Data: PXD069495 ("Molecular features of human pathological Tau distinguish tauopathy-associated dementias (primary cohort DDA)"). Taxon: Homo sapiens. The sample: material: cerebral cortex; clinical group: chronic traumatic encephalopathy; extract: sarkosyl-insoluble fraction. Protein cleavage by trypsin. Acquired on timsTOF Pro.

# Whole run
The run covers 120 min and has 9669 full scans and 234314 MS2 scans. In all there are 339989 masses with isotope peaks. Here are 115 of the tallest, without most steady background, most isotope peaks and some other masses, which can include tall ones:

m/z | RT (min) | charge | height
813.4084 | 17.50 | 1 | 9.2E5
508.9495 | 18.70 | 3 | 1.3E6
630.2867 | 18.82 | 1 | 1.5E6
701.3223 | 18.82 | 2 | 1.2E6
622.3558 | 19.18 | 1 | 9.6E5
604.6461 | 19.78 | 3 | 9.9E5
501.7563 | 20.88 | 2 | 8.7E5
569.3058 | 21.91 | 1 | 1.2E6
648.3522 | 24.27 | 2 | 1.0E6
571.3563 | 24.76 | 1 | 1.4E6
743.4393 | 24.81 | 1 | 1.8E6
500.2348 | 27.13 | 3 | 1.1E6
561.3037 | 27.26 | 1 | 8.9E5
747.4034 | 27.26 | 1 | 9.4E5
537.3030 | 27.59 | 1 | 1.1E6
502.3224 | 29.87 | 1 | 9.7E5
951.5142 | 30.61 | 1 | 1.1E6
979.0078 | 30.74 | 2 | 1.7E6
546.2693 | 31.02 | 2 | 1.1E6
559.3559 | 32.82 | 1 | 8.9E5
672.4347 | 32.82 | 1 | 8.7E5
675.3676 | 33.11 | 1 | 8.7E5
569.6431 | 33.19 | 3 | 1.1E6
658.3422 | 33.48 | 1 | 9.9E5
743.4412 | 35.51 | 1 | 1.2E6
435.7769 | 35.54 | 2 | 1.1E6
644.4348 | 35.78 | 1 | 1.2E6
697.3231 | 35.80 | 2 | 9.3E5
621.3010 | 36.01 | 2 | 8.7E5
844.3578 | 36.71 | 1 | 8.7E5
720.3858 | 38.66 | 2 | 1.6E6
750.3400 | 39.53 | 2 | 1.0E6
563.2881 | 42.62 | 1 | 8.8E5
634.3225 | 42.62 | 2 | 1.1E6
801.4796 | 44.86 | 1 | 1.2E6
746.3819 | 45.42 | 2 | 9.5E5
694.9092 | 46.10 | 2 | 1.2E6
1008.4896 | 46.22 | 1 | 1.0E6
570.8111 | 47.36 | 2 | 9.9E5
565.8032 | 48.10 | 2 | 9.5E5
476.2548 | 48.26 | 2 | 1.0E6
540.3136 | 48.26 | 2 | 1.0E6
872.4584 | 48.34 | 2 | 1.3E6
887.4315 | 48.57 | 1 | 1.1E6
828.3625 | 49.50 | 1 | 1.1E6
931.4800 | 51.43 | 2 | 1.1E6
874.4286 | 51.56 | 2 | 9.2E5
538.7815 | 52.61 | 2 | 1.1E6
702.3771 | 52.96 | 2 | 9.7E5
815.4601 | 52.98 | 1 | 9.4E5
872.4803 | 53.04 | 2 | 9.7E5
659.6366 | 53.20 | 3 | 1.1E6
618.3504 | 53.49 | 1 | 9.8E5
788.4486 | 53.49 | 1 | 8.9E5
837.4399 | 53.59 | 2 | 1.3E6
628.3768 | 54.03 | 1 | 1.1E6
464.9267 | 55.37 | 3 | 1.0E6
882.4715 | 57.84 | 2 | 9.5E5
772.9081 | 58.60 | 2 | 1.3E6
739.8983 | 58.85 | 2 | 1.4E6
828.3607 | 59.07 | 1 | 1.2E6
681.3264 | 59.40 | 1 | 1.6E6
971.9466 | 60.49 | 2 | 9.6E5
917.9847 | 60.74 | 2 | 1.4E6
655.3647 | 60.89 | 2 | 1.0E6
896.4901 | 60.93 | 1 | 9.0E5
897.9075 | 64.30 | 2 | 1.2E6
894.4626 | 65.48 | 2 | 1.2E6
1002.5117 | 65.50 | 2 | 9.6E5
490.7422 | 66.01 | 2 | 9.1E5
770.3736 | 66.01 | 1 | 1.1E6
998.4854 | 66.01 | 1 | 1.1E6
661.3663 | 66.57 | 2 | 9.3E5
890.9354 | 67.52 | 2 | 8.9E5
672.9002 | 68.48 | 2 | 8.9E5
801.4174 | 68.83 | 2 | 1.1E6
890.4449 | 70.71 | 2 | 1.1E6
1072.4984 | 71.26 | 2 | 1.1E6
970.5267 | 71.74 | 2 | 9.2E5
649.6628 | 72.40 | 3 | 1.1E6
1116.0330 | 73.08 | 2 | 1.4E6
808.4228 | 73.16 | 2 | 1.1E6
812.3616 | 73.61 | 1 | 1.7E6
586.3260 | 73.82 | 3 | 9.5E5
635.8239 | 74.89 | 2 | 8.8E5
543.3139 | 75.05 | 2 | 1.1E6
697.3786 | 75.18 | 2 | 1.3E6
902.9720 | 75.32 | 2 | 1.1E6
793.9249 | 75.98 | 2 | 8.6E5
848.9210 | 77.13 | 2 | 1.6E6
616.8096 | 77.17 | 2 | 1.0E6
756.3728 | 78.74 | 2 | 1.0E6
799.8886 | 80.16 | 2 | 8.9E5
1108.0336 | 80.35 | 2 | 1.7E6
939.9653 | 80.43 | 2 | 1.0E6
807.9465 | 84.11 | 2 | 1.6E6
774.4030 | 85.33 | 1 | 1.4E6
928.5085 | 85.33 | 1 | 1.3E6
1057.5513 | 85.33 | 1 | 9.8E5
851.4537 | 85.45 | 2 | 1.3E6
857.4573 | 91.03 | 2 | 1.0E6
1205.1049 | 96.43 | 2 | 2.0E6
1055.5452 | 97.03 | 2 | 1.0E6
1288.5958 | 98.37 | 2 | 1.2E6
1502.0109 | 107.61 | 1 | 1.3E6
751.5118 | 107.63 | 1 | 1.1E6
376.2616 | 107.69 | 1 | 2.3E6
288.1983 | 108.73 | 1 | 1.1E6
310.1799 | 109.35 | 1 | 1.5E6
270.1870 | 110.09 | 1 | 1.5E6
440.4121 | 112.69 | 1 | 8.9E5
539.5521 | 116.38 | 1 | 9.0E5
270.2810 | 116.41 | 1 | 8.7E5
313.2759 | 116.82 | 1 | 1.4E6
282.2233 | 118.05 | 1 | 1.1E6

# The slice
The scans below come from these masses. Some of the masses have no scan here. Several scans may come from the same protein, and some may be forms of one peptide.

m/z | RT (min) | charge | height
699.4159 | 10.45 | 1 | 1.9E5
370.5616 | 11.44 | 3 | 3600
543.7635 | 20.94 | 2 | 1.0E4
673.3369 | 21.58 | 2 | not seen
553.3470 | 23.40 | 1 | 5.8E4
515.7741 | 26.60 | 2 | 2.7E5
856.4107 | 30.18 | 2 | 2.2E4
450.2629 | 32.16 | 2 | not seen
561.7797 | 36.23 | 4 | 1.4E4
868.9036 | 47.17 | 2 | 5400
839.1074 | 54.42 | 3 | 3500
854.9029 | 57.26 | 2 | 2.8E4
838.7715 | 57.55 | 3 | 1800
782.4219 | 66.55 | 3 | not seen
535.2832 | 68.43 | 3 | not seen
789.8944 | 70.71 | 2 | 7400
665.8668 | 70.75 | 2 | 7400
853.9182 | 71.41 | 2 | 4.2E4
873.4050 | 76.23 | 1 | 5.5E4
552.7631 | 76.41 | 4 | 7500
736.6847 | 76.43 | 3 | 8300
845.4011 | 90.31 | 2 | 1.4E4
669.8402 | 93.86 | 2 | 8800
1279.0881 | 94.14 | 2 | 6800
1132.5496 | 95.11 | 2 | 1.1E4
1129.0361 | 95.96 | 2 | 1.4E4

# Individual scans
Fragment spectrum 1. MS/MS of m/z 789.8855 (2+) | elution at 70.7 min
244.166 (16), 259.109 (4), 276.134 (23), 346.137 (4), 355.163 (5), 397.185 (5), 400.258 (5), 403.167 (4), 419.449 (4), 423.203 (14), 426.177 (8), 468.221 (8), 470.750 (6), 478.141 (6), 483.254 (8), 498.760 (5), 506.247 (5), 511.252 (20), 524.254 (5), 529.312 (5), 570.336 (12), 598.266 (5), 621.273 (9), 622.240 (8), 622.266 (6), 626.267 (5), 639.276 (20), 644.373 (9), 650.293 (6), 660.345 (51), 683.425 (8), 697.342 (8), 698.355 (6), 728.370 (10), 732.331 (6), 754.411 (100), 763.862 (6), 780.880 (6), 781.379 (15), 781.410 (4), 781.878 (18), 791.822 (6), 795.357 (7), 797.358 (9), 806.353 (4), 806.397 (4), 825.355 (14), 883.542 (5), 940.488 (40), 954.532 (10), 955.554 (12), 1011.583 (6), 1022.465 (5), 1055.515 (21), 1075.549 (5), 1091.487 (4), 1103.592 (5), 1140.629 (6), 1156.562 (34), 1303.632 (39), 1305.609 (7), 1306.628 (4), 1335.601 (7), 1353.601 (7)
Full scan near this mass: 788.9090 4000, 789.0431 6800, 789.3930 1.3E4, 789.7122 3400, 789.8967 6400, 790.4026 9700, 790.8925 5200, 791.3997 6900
Putative IDs:
* FQFTDWPEQGVPK 99%
Source protein: Receptor-type tyrosine-protein phosphatase S (PTPRS, Q13332) (or a close relative)
Matched peaks: 244.17 y2, 259.11 b2-NH3, 276.13 b2, 355.16 int(PEQ), 400.26 y4, 423.20 b3, 470.75 y8^2, 511.25 int(PEQGV), 524.25 b4, 621.27 b5-H2O, 639.28 b5, 754.41 y7, 780.88 parent-H2O^2, 781.38 parent-NH3^2, 781.88 parent-NH3^2 iso1, 797.36 a6, 825.36 b6, 940.49 y8, 1055.52 y9, 1156.56 y10, 1303.63 y11, 1335.60 b11

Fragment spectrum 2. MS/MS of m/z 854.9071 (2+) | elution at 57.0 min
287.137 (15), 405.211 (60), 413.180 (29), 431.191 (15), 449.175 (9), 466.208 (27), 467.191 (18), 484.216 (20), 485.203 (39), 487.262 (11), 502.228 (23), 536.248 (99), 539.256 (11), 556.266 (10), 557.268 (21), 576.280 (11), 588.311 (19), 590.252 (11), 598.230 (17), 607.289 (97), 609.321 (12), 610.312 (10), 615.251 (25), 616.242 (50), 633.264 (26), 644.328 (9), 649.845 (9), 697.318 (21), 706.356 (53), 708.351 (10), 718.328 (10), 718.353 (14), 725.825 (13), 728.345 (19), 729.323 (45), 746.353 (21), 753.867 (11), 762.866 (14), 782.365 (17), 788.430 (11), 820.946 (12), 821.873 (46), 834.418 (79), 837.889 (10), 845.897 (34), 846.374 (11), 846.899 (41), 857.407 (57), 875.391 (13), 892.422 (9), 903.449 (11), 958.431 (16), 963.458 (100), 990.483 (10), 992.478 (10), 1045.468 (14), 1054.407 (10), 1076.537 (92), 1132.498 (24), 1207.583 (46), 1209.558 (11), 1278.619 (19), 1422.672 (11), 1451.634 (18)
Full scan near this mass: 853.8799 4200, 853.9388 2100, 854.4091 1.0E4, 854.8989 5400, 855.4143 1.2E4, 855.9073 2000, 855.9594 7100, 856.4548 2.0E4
Putative IDs:
* ANTGSAMLEQVAMTER 99%
Source protein: Synapsin-3 (SYN3, O14994)
Matched peaks: 287.14 b3, 405.21 y3, 413.18 b5-H2O, 431.19 b5, 484.22 b6-H2O, 485.20 b6-NH3, 502.23 b6, 536.25 y4, 590.25 y5-NH3, 607.29 y5, 615.25 b7-H2O, 616.24 b7-NH3, 633.26 b7, 706.36 y6, 718.35 a8, 728.35 b8-H2O, 729.32 b8-NH3, 746.35 b8, 834.42 y7, 845.90 parent-H2O^2, 875.39 b9, 963.46 y8, 1076.54 y9, 1207.58 y10, 1278.62 y11, 1422.67 y13

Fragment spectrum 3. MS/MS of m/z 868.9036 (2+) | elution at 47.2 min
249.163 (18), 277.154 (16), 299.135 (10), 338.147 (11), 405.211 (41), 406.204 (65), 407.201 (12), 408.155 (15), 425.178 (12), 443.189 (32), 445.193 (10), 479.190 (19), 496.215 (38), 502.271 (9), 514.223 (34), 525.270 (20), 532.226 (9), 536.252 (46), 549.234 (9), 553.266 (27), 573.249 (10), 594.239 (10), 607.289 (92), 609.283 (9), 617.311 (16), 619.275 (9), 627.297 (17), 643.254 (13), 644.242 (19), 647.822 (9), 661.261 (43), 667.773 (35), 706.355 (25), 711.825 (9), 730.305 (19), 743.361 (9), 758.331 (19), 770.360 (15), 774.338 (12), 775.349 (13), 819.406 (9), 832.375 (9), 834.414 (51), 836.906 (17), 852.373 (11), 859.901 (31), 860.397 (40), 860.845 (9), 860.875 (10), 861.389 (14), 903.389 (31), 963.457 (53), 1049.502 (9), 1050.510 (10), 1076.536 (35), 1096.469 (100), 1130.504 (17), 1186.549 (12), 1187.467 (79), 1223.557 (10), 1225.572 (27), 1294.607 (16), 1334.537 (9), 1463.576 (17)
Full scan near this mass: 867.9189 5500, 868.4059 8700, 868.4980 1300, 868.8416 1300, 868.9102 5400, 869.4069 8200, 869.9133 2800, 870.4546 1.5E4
Putative IDs: not identified

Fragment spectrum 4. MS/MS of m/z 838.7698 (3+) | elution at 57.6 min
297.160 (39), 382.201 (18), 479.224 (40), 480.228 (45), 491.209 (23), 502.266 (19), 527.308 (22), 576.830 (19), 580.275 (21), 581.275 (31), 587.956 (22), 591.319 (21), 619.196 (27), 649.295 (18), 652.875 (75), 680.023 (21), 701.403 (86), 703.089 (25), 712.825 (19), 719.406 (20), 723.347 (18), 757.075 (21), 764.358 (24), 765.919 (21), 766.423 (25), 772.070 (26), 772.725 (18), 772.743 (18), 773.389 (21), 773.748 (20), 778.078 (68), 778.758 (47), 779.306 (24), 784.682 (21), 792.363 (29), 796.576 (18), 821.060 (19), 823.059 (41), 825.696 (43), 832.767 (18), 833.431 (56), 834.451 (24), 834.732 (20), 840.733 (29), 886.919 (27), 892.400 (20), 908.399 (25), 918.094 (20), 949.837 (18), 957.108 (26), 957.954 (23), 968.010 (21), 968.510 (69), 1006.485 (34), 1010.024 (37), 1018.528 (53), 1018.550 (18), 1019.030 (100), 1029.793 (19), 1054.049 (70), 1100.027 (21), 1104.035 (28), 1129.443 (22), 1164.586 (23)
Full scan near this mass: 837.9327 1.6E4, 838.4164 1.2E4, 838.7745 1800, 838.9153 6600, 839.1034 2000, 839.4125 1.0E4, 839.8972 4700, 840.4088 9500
Putative IDs:
* (pyro)-QAPQATSGLM(ox)EPPGPSTPIVQRPR 90%
Source protein: Synapsin-3 (SYN3, O14994)
Matched peaks: 479.22 b5, 527.31 y9^2, 580.28 b6, 649.30 b7-H2O, 652.88 y12^2, 701.40 y13^2, 765.92 y14^2, 766.42 y14^2 iso1, 832.77 parent-H2O^3, 968.01 y18^2, 1010.02 y19-NH3^2, 1018.53 y19^2, 1019.03 y19^2 iso1, 1054.05 y20^2

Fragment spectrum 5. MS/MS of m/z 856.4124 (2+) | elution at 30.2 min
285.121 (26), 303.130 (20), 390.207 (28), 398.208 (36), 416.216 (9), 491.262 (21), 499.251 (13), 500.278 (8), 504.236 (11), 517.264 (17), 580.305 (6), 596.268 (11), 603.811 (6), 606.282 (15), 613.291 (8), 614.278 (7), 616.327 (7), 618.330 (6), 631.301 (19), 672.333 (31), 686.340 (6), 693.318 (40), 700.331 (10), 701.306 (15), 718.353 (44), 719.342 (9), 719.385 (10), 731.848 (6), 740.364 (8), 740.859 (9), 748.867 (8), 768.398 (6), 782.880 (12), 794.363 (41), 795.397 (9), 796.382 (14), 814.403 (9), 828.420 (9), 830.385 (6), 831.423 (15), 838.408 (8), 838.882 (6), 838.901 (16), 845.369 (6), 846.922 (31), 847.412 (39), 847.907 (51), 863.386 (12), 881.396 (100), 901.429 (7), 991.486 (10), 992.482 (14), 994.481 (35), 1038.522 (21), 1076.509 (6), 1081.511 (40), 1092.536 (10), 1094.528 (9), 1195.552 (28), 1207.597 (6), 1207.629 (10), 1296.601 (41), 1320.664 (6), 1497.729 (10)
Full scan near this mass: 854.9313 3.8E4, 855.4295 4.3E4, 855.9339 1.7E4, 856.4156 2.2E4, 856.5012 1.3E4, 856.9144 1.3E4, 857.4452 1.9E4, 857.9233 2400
Putative IDs:
* SQSLTNSLSTSDTSQR 99%
Source protein: Synapsin-3 (SYN3, O14994)
Matched peaks: 285.12 b3-H2O, 303.13 b3, 390.21 y3, 398.21 b4-H2O, 416.22 b4, 491.26 y4, 499.25 b5-H2O, 517.26 b5, 606.28 y5, 613.29 b6-H2O, 614.28 b6-NH3, 631.30 b6, 693.32 y6, 700.33 b7-H2O, 701.31 b7-NH3, 748.87 y14^2, 794.36 y7, 814.40 b8-NH3, 831.42 b8, 847.41 parent-H2O^2, 847.91 parent-NH3^2, 863.39 y8-H2O, 881.40 y8, 901.43 b9-NH3, 994.48 y9, 1081.51 y10, 1195.55 y11, 1296.60 y12
Further peaks fit a co-eluting peptide: LRTEGDGVYTLNNEK, charge 2, m/z 854.93; its peaks: 672.33 b6, 828.42 b8, 991.49 b9, 1092.54 b10

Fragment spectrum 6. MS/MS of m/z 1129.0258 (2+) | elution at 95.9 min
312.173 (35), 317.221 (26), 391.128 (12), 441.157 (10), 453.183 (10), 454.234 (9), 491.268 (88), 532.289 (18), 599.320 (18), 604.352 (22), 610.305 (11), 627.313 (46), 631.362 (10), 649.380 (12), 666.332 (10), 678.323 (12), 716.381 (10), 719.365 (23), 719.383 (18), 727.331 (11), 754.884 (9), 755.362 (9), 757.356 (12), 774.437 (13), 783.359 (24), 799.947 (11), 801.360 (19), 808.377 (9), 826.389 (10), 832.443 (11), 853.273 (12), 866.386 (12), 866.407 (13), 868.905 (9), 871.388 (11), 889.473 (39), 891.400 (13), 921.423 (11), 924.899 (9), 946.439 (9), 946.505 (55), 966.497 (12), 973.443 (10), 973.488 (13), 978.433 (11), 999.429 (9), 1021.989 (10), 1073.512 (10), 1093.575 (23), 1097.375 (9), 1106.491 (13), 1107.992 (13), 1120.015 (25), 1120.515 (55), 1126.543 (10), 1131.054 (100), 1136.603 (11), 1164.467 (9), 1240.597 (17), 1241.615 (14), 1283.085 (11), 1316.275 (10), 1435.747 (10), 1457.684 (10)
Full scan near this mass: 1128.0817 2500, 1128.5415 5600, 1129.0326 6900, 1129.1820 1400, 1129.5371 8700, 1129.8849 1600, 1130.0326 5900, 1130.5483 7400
Putative IDs:
* (+26)-LWVDSC(pam)SEM(ox)FGGLDIC(pam)AVK 85%
Source protein: Synapsin-3 (SYN3, O14994)
Matched peaks: 317.22 y3, 391.13 int(C(pam)SE), 491.27 y4, 599.32 a5, 604.35 y5, 627.31 b5, 719.38 y6, 783.36 b6-H2O, 801.36 b6, 889.47 y8, 946.51 y9, 999.43 b8-H2O, 1093.58 y10, 1120.02 parent-H2O^2, 1120.52 parent-NH3^2, 1164.47 b9, 1240.60 y11

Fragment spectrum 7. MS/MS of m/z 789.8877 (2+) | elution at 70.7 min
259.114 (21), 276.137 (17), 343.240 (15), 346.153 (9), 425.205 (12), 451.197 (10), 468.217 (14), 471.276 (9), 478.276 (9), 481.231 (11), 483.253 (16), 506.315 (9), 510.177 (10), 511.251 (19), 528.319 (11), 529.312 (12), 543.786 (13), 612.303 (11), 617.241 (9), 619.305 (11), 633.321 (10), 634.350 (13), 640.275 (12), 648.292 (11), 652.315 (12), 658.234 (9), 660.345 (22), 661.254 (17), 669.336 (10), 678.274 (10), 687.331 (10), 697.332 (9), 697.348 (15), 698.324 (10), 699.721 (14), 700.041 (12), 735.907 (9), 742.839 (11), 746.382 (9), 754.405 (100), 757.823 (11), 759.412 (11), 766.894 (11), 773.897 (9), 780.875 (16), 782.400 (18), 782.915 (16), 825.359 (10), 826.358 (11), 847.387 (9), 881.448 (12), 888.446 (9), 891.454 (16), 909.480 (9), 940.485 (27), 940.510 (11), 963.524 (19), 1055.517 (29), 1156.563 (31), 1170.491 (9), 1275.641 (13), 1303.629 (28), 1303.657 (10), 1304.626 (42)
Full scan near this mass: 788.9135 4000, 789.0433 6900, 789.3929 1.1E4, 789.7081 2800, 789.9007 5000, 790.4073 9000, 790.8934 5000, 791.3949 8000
The same precursor as scan 1 and at about the same time. The peaks in common include scan 1's b2, b6, y7, y8, y9, y10 and y11.
Putative IDs:
* FQFTDWPEQGVPK 99%
Source protein: Receptor-type tyrosine-protein phosphatase S (PTPRS, Q13332) (or a close relative)
Matched peaks: 276.14 b2, 343.24 y3, 511.25 int(PEQGV), 528.32 y5, 652.32 y11^2, 754.41 y7, 780.88 parent-H2O^2, 825.36 b6, 940.49 y8, 1055.52 y9, 1156.56 y10, 1303.63 y11, 1304.63 y11 iso1

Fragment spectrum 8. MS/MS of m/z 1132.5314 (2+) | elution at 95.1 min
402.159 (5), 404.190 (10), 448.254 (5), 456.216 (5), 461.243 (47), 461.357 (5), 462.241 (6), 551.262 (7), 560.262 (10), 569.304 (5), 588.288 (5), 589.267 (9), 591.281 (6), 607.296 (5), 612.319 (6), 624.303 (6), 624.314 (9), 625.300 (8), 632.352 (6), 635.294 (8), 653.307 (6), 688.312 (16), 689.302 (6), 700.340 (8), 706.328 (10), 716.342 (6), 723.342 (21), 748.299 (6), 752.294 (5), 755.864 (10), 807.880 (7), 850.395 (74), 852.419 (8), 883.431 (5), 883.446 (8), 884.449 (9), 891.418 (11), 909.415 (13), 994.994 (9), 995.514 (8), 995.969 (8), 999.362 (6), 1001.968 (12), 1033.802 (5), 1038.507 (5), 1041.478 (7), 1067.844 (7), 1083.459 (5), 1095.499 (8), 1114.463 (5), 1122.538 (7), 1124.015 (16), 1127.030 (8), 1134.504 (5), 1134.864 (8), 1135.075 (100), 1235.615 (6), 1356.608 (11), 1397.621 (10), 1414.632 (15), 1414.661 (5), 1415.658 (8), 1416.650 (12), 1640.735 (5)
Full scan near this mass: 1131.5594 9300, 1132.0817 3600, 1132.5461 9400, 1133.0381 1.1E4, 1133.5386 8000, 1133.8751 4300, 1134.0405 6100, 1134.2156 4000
Putative IDs:
* QFQFTAWPDHGVPEYPTPF 85%
Source protein: Receptor-type tyrosine-protein phosphatase S (PTPRS, Q13332)
Matched peaks: 404.19 b3, 461.24 y4, 551.26 b4, 624.30 y5, 635.29 b5-NH3, 706.33 b6-NH3, 723.34 b6, 850.40 y7, 891.42 b7-H2O, 909.42 b7, 1041.48 b18-NH3^2, 1124.02 parent-NH3^2, 1397.62 b12-NH3, 1414.66 b12, 1415.66 b12 iso1, 1416.65 b12 iso2, 1640.74 b14

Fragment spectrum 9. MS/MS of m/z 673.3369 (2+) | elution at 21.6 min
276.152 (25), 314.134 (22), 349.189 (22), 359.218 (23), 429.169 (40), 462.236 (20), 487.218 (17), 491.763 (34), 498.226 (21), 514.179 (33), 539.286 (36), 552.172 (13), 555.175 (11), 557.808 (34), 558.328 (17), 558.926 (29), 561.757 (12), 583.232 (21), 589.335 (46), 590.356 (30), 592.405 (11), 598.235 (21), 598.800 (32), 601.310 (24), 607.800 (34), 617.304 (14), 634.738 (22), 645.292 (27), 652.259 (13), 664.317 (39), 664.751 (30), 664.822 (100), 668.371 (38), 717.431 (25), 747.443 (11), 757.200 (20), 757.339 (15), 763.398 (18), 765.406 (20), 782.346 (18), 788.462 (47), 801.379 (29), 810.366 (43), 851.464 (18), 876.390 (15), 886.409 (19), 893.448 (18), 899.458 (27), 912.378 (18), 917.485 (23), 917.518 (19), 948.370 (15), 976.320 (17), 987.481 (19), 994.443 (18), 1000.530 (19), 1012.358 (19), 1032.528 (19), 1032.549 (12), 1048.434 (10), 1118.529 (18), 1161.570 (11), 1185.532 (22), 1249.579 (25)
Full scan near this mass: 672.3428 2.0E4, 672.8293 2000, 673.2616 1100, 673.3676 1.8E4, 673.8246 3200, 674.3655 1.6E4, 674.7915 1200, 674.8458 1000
Putative IDs:
* PSEDEAKAETIR 99%
Source protein: Synapsin-3 (SYN3, O14994)
Matched peaks: 314.13 b3, 359.22 y6^2, 429.17 b4, 589.34 y5, 664.32 parent-H2O^2, 664.82 parent-NH3^2, 717.43 y6, 757.34 b7, 788.46 y7, 810.37 b8-H2O, 917.52 y8, 1032.53 y9, 1161.57 y10

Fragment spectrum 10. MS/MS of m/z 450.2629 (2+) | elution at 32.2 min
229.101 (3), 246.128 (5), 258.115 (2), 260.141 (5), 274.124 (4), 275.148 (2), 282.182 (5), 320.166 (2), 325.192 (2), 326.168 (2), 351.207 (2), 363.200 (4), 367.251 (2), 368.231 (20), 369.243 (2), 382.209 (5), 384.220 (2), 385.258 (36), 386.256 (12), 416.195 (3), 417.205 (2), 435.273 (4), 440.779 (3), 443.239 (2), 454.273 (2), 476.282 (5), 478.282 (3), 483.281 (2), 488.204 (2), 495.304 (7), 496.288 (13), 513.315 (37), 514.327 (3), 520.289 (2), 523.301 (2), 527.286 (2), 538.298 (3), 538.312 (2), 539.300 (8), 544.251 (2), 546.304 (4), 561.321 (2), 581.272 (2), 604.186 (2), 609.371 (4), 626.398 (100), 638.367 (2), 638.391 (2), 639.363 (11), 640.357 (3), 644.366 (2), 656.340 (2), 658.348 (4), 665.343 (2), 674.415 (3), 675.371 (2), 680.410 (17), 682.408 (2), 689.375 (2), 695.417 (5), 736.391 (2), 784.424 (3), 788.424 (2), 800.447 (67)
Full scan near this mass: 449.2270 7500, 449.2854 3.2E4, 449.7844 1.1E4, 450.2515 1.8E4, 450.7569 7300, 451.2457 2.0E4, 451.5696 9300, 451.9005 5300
Putative IDs:
* VC(pam)LQPIR 99%
Source protein: Receptor-type tyrosine-protein phosphatase S (PTPRS, Q13332) (or a close relative)
Matched peaks: 246.13 a2, 274.12 b2, 368.23 y3-NH3, 385.26 y3, 416.20 int(C(pam)LQ), 495.30 y4-H2O, 496.29 y4-NH3, 513.32 y4, 609.37 y5-NH3, 626.40 y5, 800.45 y6

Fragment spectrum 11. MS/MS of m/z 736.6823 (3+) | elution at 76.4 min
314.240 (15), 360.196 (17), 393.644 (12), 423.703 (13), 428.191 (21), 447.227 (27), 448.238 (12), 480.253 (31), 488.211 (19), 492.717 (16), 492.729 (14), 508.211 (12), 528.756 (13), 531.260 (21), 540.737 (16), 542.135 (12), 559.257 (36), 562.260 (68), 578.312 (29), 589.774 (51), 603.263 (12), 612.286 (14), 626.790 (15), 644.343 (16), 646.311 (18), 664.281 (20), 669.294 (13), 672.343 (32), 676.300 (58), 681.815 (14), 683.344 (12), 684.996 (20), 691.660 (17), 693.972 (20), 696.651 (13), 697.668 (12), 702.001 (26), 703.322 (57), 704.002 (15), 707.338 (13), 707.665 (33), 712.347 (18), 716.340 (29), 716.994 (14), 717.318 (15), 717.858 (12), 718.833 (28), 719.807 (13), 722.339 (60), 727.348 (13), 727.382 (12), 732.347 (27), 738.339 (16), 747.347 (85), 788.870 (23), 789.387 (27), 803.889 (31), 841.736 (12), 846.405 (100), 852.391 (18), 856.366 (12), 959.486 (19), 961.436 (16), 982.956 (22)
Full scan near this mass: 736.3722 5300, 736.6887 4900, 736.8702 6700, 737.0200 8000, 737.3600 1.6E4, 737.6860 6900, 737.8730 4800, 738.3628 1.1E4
Putative IDs:
* (ac)-M(ox)AQVAVSTLPVEEESSSETR 90%
Source protein: General transcription factor II-I repeat domain-containing protein 2A (GTF2IRD2, Q86UP8) (or a close relative)
Matched peaks: 488.21 b4, 531.26 a5, 559.26 b5, 681.82 y12^2, 727.35 b7-H2O, 732.35 y13^2, 846.41 b8, 852.39 y16-NH3^2, 959.49 b9

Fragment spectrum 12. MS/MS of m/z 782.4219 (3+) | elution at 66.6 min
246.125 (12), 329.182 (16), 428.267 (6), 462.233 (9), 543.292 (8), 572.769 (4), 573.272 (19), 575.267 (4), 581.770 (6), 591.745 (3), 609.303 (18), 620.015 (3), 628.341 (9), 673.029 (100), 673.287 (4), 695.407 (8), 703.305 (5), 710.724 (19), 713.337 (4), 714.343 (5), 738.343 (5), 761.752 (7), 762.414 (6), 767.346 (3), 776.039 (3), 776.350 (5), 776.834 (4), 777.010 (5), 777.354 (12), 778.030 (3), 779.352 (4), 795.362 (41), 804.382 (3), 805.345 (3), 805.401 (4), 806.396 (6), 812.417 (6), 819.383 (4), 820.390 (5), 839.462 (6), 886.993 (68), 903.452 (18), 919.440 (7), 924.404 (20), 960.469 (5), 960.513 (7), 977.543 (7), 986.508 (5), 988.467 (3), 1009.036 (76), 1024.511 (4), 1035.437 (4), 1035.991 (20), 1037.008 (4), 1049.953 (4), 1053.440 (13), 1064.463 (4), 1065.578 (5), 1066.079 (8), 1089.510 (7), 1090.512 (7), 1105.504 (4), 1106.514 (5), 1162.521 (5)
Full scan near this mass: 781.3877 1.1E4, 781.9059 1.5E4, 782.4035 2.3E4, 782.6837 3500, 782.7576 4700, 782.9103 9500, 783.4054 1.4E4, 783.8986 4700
Putative IDs:
* SQLPM(ox)PGGTAPSPLRPWAPQIK 90%
Source protein: Synapsin-3 (SYN3, O14994)
Matched peaks: 329.18 b3, 573.27 b5, 673.03 y19^3, 695.41 y12^2, 710.72 y20^3, 767.35 b8-NH3, 886.99 y17^2, 960.51 y18^2, 1009.04 y19^2, 1065.58 y20^2, 1066.08 y20^2 iso1

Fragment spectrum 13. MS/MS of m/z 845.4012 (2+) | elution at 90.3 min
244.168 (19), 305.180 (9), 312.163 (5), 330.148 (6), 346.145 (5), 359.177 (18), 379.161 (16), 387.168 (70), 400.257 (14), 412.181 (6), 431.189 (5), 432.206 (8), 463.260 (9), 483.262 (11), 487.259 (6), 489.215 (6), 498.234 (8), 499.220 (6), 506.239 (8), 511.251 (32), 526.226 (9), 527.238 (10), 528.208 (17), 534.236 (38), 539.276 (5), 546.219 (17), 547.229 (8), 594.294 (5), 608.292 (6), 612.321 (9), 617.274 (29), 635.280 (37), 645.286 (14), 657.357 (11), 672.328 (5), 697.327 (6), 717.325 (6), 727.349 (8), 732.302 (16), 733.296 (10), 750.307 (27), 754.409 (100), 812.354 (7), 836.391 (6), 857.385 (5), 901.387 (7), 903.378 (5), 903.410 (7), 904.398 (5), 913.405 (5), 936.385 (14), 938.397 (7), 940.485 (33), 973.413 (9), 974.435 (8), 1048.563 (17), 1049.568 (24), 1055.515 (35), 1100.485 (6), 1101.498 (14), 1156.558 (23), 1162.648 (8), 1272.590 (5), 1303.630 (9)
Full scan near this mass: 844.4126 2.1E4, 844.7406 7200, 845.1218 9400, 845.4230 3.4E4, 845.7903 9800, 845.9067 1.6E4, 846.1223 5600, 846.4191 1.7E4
Against scan 7, the neutral mass is about 111.03 Da heavier. The peaks in common include that scan's y7, y8, y9, y10 and y11. Moved by the same mass: scan 7's b2 to 387.17 (b3 here), b6 to 936.39 (b7 here).
Putative IDs:
* (pyro)-QFQFTDWPEQGVPK 99%
Source protein: Receptor-type tyrosine-protein phosphatase S (PTPRS, Q13332) (or a close relative)
Matched peaks: 244.17 y2, 359.18 a3, 387.17 b3, 400.26 y4, 412.18 int(PEQG), 506.24 a4, 511.25 int(PEQGV), 528.21 int(DWPE), 534.24 b4, 617.27 b5-H2O, 635.28 b5, 657.36 y6, 732.30 b6-H2O, 750.31 b6, 754.41 y7, 836.39 parent-H2O^2, 936.39 b7, 940.49 y8, 1055.52 y9, 1156.56 y10, 1303.63 y11

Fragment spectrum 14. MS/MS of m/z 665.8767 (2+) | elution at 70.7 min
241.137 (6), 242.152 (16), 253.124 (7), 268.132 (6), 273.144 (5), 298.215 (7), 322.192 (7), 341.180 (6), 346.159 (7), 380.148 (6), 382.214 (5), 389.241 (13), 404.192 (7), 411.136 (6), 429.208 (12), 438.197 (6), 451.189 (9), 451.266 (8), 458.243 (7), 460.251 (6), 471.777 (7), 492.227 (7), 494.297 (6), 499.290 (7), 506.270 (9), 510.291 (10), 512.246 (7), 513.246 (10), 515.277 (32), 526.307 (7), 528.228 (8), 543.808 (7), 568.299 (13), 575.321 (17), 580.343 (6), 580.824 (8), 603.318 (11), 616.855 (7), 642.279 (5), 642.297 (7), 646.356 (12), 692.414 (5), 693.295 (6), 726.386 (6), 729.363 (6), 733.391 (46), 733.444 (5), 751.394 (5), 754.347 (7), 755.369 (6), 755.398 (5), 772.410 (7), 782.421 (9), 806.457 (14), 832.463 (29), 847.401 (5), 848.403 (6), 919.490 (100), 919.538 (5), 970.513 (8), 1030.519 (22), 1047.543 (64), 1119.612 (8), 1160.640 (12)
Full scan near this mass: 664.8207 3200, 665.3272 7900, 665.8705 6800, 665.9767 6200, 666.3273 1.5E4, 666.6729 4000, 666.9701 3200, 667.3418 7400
Putative IDs: none found

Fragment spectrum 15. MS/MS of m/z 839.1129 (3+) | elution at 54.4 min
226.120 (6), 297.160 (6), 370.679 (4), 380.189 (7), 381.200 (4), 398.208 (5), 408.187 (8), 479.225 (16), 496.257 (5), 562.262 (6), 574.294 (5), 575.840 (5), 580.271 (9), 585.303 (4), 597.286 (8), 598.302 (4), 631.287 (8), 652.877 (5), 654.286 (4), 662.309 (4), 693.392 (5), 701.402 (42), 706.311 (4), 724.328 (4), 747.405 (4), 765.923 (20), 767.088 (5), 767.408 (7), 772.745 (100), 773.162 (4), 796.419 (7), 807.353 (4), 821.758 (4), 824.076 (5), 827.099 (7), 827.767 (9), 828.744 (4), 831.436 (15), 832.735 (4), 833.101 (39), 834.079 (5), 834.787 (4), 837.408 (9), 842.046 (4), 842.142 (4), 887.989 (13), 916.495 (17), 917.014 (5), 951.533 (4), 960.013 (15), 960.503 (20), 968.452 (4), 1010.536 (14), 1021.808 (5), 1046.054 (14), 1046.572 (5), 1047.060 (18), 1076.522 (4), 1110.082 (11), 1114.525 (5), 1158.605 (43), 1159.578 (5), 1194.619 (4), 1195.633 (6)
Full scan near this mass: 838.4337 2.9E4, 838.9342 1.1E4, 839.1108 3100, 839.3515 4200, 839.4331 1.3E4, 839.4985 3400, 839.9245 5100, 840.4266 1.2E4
Relative to scan 4, the neutral mass is about 1.03 Da heavier. Recurring here: that scan's y12^2, y13^2 and y14^2.
Putative IDs:
* QAPQATSGLMEPPGPSTPIVQRPR 99%
Source protein: Synapsin-3 (SYN3, O14994)
Matched peaks: 226.12 int(PQ), 297.16 b3, 408.19 b4-NH3, 479.23 b5-NH3, 496.26 b5, 575.84 y10^2, 580.27 b6-NH3, 652.88 y12^2, 701.40 y13^2, 724.33 b8-NH3, 765.92 y14^2, 772.75 y22^3, 796.42 y23^3, 831.44 y15^2, 833.10 parent-H2O^3, 837.41 b9-NH3, 887.99 y16^2, 916.50 y17^2, 960.01 y18^2, 968.45 b10-NH3, 1010.54 y19^2, 1046.05 y20^2, 1110.08 y21^2, 1114.53 b11, 1158.61 y22^2

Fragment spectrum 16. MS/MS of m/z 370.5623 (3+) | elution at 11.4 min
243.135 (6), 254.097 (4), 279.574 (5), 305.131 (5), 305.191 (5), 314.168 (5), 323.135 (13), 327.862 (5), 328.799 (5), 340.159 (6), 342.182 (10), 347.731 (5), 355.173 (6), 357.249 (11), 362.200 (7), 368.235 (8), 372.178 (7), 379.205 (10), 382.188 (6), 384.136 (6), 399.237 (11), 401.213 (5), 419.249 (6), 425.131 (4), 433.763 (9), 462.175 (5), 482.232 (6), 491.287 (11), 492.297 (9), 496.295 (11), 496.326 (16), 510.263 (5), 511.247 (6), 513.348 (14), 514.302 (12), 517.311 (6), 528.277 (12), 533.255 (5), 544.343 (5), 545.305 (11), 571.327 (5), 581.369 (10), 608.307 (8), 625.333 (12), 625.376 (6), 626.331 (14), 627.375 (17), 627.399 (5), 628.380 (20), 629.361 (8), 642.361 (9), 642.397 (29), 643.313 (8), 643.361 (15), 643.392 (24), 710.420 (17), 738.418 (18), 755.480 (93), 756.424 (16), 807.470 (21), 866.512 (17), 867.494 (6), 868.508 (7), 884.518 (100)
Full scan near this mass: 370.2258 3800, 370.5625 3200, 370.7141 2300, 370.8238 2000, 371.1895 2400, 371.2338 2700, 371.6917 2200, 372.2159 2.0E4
Putative IDs:
* KPELERPIK 99%
Source protein: Large neutral amino acids transporter small subunit 1 (SLC7A5, Q01650)
Matched peaks: 327.86 y8^3, 357.25 y3, 372.18 int(ELE), 399.24 int(LER), 433.76 y7-H2O^2, 491.29 y8^2, 496.33 y4-NH3, 513.35 y4, 528.28 int(ELER), 625.33 int(PELER), 625.38 y5-NH3, 642.40 y5, 755.48 y6, 866.51 y7-H2O, 867.49 y7-NH3, 884.52 y7

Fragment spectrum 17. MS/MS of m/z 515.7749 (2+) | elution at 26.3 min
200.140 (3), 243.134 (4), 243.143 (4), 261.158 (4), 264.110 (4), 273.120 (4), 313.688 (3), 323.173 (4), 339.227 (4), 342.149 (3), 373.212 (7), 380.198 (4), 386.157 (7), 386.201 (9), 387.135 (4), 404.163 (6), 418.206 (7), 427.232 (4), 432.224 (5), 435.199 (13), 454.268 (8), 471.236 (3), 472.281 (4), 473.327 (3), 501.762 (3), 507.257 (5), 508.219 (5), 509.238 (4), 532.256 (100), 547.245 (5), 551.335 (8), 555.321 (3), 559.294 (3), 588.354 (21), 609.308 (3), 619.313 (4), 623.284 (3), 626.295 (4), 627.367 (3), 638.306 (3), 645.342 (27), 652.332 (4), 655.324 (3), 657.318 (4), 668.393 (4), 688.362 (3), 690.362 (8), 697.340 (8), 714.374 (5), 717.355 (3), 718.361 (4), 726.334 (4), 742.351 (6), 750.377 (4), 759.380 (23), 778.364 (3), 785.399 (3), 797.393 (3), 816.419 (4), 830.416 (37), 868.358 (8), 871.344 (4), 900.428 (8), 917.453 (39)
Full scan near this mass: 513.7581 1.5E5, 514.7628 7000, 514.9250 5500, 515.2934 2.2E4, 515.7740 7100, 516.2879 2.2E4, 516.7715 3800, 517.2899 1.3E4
Putative IDs:
* ISANLPC(pam)NK 99%
Source protein: Receptor-type tyrosine-protein phosphatase S (PTPRS, Q13332) (or a close relative)
Matched peaks: 261.16 y2, 273.12 int(SAN), 323.17 y5^2, 380.20 y6^2, 386.20 b4, 435.20 y3, 507.26 parent-NH3^2, 532.26 y4, 645.34 y5, 742.35 y6-NH3, 759.38 y6, 830.42 y7, 900.43 y8-NH3, 917.45 y8

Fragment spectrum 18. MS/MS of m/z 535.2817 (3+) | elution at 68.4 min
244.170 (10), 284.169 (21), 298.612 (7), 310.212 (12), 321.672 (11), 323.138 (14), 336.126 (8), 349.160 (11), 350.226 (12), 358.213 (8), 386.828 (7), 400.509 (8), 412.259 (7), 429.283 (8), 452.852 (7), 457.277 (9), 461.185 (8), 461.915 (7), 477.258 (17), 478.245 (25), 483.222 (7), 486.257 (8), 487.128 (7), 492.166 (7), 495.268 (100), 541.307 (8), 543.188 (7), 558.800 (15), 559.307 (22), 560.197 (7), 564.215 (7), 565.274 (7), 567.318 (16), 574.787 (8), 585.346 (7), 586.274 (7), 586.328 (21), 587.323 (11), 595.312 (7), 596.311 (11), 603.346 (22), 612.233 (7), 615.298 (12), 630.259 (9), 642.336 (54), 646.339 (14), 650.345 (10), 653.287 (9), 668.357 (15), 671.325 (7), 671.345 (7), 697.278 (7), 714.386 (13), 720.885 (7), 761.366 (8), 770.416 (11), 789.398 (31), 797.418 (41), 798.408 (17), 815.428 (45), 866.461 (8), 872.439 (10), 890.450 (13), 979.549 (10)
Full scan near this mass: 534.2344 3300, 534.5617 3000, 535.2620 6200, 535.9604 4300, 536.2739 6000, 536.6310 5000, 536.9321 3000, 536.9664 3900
Putative IDs:
* FPLVEQTFFPNHK 98%
Source protein: Synapsin-3 (SYN3, O14994)
Matched peaks: 284.17 y2, 310.21 int(PLV), 321.67 y5^2, 349.16 int(PNH), 358.21 b3, 429.28 a4, 457.28 b4, 477.26 y4-H2O, 478.25 y4-NH3, 486.26 y12^3, 495.27 y4, 565.27 y9-H2O^2, 567.32 int(PLVEQ), 586.33 b5, 615.30 y10-NH3^2, 642.34 y5, 668.36 int(PLVEQT), 671.35 y11-H2O^2, 714.39 b6, 789.40 y6, 797.42 b7-H2O, 798.41 b7-NH3, 815.43 b7, 872.44 y7-H2O, 890.45 y7

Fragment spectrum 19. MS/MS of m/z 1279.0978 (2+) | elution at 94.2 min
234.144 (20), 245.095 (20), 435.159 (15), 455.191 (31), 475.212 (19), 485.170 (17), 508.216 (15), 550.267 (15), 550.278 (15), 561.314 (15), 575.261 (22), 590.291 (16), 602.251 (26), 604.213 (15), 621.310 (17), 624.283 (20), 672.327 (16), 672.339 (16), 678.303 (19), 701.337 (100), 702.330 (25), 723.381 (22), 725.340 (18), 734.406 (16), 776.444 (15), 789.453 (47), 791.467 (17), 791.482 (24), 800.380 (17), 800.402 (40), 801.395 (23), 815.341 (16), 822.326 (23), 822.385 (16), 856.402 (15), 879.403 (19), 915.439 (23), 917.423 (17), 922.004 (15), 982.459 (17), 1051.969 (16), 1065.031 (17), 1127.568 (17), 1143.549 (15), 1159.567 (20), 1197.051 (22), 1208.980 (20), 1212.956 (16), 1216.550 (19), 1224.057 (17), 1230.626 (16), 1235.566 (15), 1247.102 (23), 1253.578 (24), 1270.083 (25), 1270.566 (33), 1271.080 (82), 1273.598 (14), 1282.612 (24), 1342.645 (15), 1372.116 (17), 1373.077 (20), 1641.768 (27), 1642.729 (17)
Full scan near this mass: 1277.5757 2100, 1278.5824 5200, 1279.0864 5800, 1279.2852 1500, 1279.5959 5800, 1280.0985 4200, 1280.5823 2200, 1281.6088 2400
Putative IDs: unassigned

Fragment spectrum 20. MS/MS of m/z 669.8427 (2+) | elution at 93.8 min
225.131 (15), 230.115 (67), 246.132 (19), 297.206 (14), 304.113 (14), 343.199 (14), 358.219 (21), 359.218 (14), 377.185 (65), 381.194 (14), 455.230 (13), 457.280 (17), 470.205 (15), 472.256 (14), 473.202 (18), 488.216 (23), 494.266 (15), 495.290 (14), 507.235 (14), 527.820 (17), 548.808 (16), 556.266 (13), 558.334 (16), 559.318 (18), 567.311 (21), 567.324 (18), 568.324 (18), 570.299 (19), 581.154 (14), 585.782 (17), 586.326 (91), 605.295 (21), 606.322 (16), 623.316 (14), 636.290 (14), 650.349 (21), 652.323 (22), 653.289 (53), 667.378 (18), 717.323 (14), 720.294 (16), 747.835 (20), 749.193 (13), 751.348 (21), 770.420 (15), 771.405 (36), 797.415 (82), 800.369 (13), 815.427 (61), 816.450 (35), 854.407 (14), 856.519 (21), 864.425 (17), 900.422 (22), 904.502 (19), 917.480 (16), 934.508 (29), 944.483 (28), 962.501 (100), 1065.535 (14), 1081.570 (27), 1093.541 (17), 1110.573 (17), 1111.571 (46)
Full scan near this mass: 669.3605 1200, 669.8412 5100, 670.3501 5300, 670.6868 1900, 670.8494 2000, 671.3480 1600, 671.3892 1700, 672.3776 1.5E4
Compared with scan 18, the neutral mass is about 265.15 Da lighter. Recurring here: that scan's b3, b4, b5 and b7. Shifted by that mass: scan 18's y4 to 230.12 (y2 here), y5 to 377.19 (y3 here).
Putative IDs:
* FPLVEQTFFPN 99%
Source protein: Synapsin-3 (SYN3, O14994)
Matched peaks: 230.12 y2, 358.22 b3, 377.19 y3, 457.28 b4, 558.33 a5, 568.32 b5-H2O, 586.33 b5, 797.42 b7-H2O, 815.43 b7, 934.51 a8, 944.48 b8-H2O, 962.50 b8

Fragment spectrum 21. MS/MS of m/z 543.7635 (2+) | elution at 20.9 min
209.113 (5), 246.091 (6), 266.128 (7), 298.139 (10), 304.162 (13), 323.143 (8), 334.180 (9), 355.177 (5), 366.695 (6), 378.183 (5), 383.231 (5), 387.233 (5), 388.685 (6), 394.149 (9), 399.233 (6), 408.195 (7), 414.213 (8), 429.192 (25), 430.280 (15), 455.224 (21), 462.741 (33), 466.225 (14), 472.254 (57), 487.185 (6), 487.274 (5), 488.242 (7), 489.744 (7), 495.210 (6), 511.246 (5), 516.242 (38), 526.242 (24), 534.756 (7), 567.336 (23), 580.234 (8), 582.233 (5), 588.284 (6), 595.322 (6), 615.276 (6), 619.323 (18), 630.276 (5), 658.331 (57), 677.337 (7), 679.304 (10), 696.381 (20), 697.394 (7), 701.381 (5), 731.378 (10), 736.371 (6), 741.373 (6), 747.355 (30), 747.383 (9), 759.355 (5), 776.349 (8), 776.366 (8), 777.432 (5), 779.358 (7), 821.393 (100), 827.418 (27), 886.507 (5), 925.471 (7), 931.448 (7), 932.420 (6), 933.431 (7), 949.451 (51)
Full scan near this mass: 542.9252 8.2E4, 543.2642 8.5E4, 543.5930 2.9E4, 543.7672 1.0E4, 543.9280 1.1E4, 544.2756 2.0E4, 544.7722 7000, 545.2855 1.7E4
Putative IDs:
* HQYWPAER 98%
Source protein: Receptor-type tyrosine-protein phosphatase S (PTPRS, Q13332) (or a close relative)
Matched peaks: 266.13 b2, 298.14 int(PAE), 304.16 y2, 355.18 int(WPA), 429.19 b3, 455.22 y4-NH3, 466.23 y7-H2O^2, 472.25 y4, 534.76 parent-H2O^2, 615.28 b4, 658.33 y5, 821.39 y6, 931.45 y7-H2O, 932.42 y7-NH3, 949.45 y7

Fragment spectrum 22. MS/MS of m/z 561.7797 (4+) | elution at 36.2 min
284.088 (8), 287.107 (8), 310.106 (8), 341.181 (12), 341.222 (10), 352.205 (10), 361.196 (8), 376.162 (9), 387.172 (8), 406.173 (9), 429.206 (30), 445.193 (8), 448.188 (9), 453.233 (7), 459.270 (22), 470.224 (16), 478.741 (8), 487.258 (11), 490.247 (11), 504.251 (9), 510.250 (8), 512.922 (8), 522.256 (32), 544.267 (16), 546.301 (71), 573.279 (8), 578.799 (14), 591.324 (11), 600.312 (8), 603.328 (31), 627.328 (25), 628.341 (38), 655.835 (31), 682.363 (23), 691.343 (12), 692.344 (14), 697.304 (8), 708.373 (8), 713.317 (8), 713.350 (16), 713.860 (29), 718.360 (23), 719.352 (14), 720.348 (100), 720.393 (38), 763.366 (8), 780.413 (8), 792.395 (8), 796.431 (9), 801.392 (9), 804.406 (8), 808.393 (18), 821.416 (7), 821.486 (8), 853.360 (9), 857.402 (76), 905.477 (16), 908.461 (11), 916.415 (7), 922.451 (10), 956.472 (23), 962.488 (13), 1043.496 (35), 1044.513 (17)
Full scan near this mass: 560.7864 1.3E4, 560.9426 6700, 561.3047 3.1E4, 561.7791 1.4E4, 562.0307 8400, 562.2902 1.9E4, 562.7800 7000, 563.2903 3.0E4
Putative IDs:
* TKEQFGQDGPISVHC(pam)SAGVGR 99%
Source protein: Receptor-type tyrosine-protein phosphatase S (PTPRS, Q13332) (or a close relative)
Matched peaks: 341.18 b3-H2O, 429.21 y8^2, 459.27 y5, 470.22 b4-NH3, 478.74 y9^2, 487.26 b4, 522.26 y10^2, 546.30 y6, 578.80 y11^2, 627.33 y12^2, 655.84 y13^2, 691.34 b6, 713.35 y14^2, 720.35 y7, 801.39 b7-H2O, 857.40 y8, 916.42 b8-H2O, 956.47 y9, 1043.50 y10

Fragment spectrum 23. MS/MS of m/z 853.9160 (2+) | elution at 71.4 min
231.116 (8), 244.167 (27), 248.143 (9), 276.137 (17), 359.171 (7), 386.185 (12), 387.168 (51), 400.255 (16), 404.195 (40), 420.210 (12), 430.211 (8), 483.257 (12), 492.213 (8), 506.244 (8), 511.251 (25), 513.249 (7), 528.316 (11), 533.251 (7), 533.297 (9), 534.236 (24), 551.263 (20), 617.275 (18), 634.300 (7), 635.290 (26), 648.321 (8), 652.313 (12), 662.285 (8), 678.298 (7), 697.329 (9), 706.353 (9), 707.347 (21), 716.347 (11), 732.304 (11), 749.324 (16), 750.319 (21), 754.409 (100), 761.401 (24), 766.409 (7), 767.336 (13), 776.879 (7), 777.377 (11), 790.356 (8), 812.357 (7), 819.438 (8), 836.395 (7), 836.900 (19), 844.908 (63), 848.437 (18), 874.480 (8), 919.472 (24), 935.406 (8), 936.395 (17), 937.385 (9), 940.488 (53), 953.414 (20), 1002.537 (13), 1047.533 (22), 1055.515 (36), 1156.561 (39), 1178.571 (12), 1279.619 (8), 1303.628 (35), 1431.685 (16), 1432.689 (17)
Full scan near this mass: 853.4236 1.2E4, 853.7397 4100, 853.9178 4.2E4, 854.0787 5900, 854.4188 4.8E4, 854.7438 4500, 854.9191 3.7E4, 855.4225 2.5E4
Relative to scan 13, the neutral mass is about 17.03 Da heavier. Shared peaks include scan 13's y2, y4, y7, y8, y9, y10 and y11. Shifted by that mass: that scan's b3 to 404.20, b4 to 551.26, b5 to 652.31, b6 to 767.34, b7 to 953.41.
Putative IDs:
* QFQFTDWPEQGVPK 99%
Source protein: Receptor-type tyrosine-protein phosphatase S (PTPRS, Q13332) (or a close relative)
Matched peaks: 244.17 y2, 248.14 a2, 276.14 b2, 386.19 b3-H2O, 387.17 b3-NH3, 400.26 y4, 404.20 b3, 511.25 int(PEQGV), 528.32 y5, 533.25 b4-H2O, 534.24 b4-NH3, 551.26 b4, 634.30 b5-H2O, 635.29 b5-NH3, 652.31 b5, 707.35 y12-H2O^2, 716.35 y12^2, 749.32 b6-H2O, 750.32 b6-NH3, 754.41 y7, 767.34 b6, 844.91 parent-H2O^2, 935.41 b7-H2O, 936.40 b7-NH3, 940.49 y8, 953.41 b7, 1055.52 y9, 1156.56 y10, 1303.63 y11, 1431.69 y12, 1432.69 y12 iso1
Further peaks fit a co-eluting peptide: VGWSTMQASLDLGTDK, charge 2, m/z 854.91; its peaks: 420.21 y4, 430.21 b4, 533.30 y5, 648.32 y6, 761.40 y7, 790.36 b7, 848.44 y8, 919.47 y9, 1047.53 y10, 1178.57 y11, 1279.62 y12

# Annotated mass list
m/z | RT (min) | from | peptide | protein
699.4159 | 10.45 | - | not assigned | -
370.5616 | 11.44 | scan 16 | KPELERPIK | SLC7A5
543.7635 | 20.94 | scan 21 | HQYWPAER | PTPRS (or a close relative)
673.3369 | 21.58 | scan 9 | PSEDEAKAETIR | SYN3
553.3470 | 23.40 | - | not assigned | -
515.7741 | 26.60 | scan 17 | ISANLPC(pam)NK | PTPRS (or a close relative)
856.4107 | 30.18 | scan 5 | SQSLTNSLSTSDTSQR | SYN3
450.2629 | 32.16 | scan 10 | VC(pam)LQPIR | PTPRS (or a close relative)
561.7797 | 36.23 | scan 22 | TKEQFGQDGPISVHC(pam)SAGVGR | PTPRS (or a close relative)
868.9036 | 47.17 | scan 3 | not assigned | -
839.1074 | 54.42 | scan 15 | QAPQATSGLMEPPGPSTPIVQRPR | SYN3
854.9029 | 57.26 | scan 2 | ANTGSAMLEQVAMTER | SYN3
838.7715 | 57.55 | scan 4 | (pyro)-QAPQATSGLM(ox)EPPGPSTPIVQRPR | SYN3
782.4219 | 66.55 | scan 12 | SQLPM(ox)PGGTAPSPLRPWAPQIK | SYN3
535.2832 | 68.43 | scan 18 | FPLVEQTFFPNHK | SYN3
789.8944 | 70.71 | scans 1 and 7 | FQFTDWPEQGVPK | PTPRS (or a close relative)
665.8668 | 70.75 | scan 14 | not assigned | -
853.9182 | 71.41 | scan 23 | QFQFTDWPEQGVPK | PTPRS (or a close relative)
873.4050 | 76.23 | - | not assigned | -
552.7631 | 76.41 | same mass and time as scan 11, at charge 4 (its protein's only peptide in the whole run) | (ac)-M(ox)AQVAVSTLPVEEESSSETR | GTF2IRD2 (or a close relative) (rests on one peptide)
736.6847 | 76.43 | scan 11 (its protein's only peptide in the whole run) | (ac)-M(ox)AQVAVSTLPVEEESSSETR | GTF2IRD2 (or a close relative) (rests on one peptide)
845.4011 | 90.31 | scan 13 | (pyro)-QFQFTDWPEQGVPK | PTPRS (or a close relative)
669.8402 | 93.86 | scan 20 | FPLVEQTFFPN | SYN3
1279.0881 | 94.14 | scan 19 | not assigned | -
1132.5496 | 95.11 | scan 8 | QFQFTAWPDHGVPEYPTPF | PTPRS
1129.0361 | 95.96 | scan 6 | (+26)-LWVDSC(pam)SEM(ox)FGGLDIC(pam)AVK | SYN3

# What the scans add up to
- Scans 1, 7, 8, 10, 13, 17, 21, 22 and 23: 7 peptides of Receptor-type tyrosine-protein phosphatase S (PTPRS, Q13332). These scans cover residues 1549-1567, 1698-1706, 1722-1728, 1791-1798, 1838-1851 and 1866-1886 of its 1948 residues. 6 of the peptides could also come from a close relative.
- Scans 2, 4, 5, 6, 9, 12, 15, 18 and 20: 8 peptides of Synapsin-3 (SYN3, O14994). These scans cover residues 69-92, 223-235, 316-331, 334-352, 394-415, 539-554 and 557-568 of its 580 residues.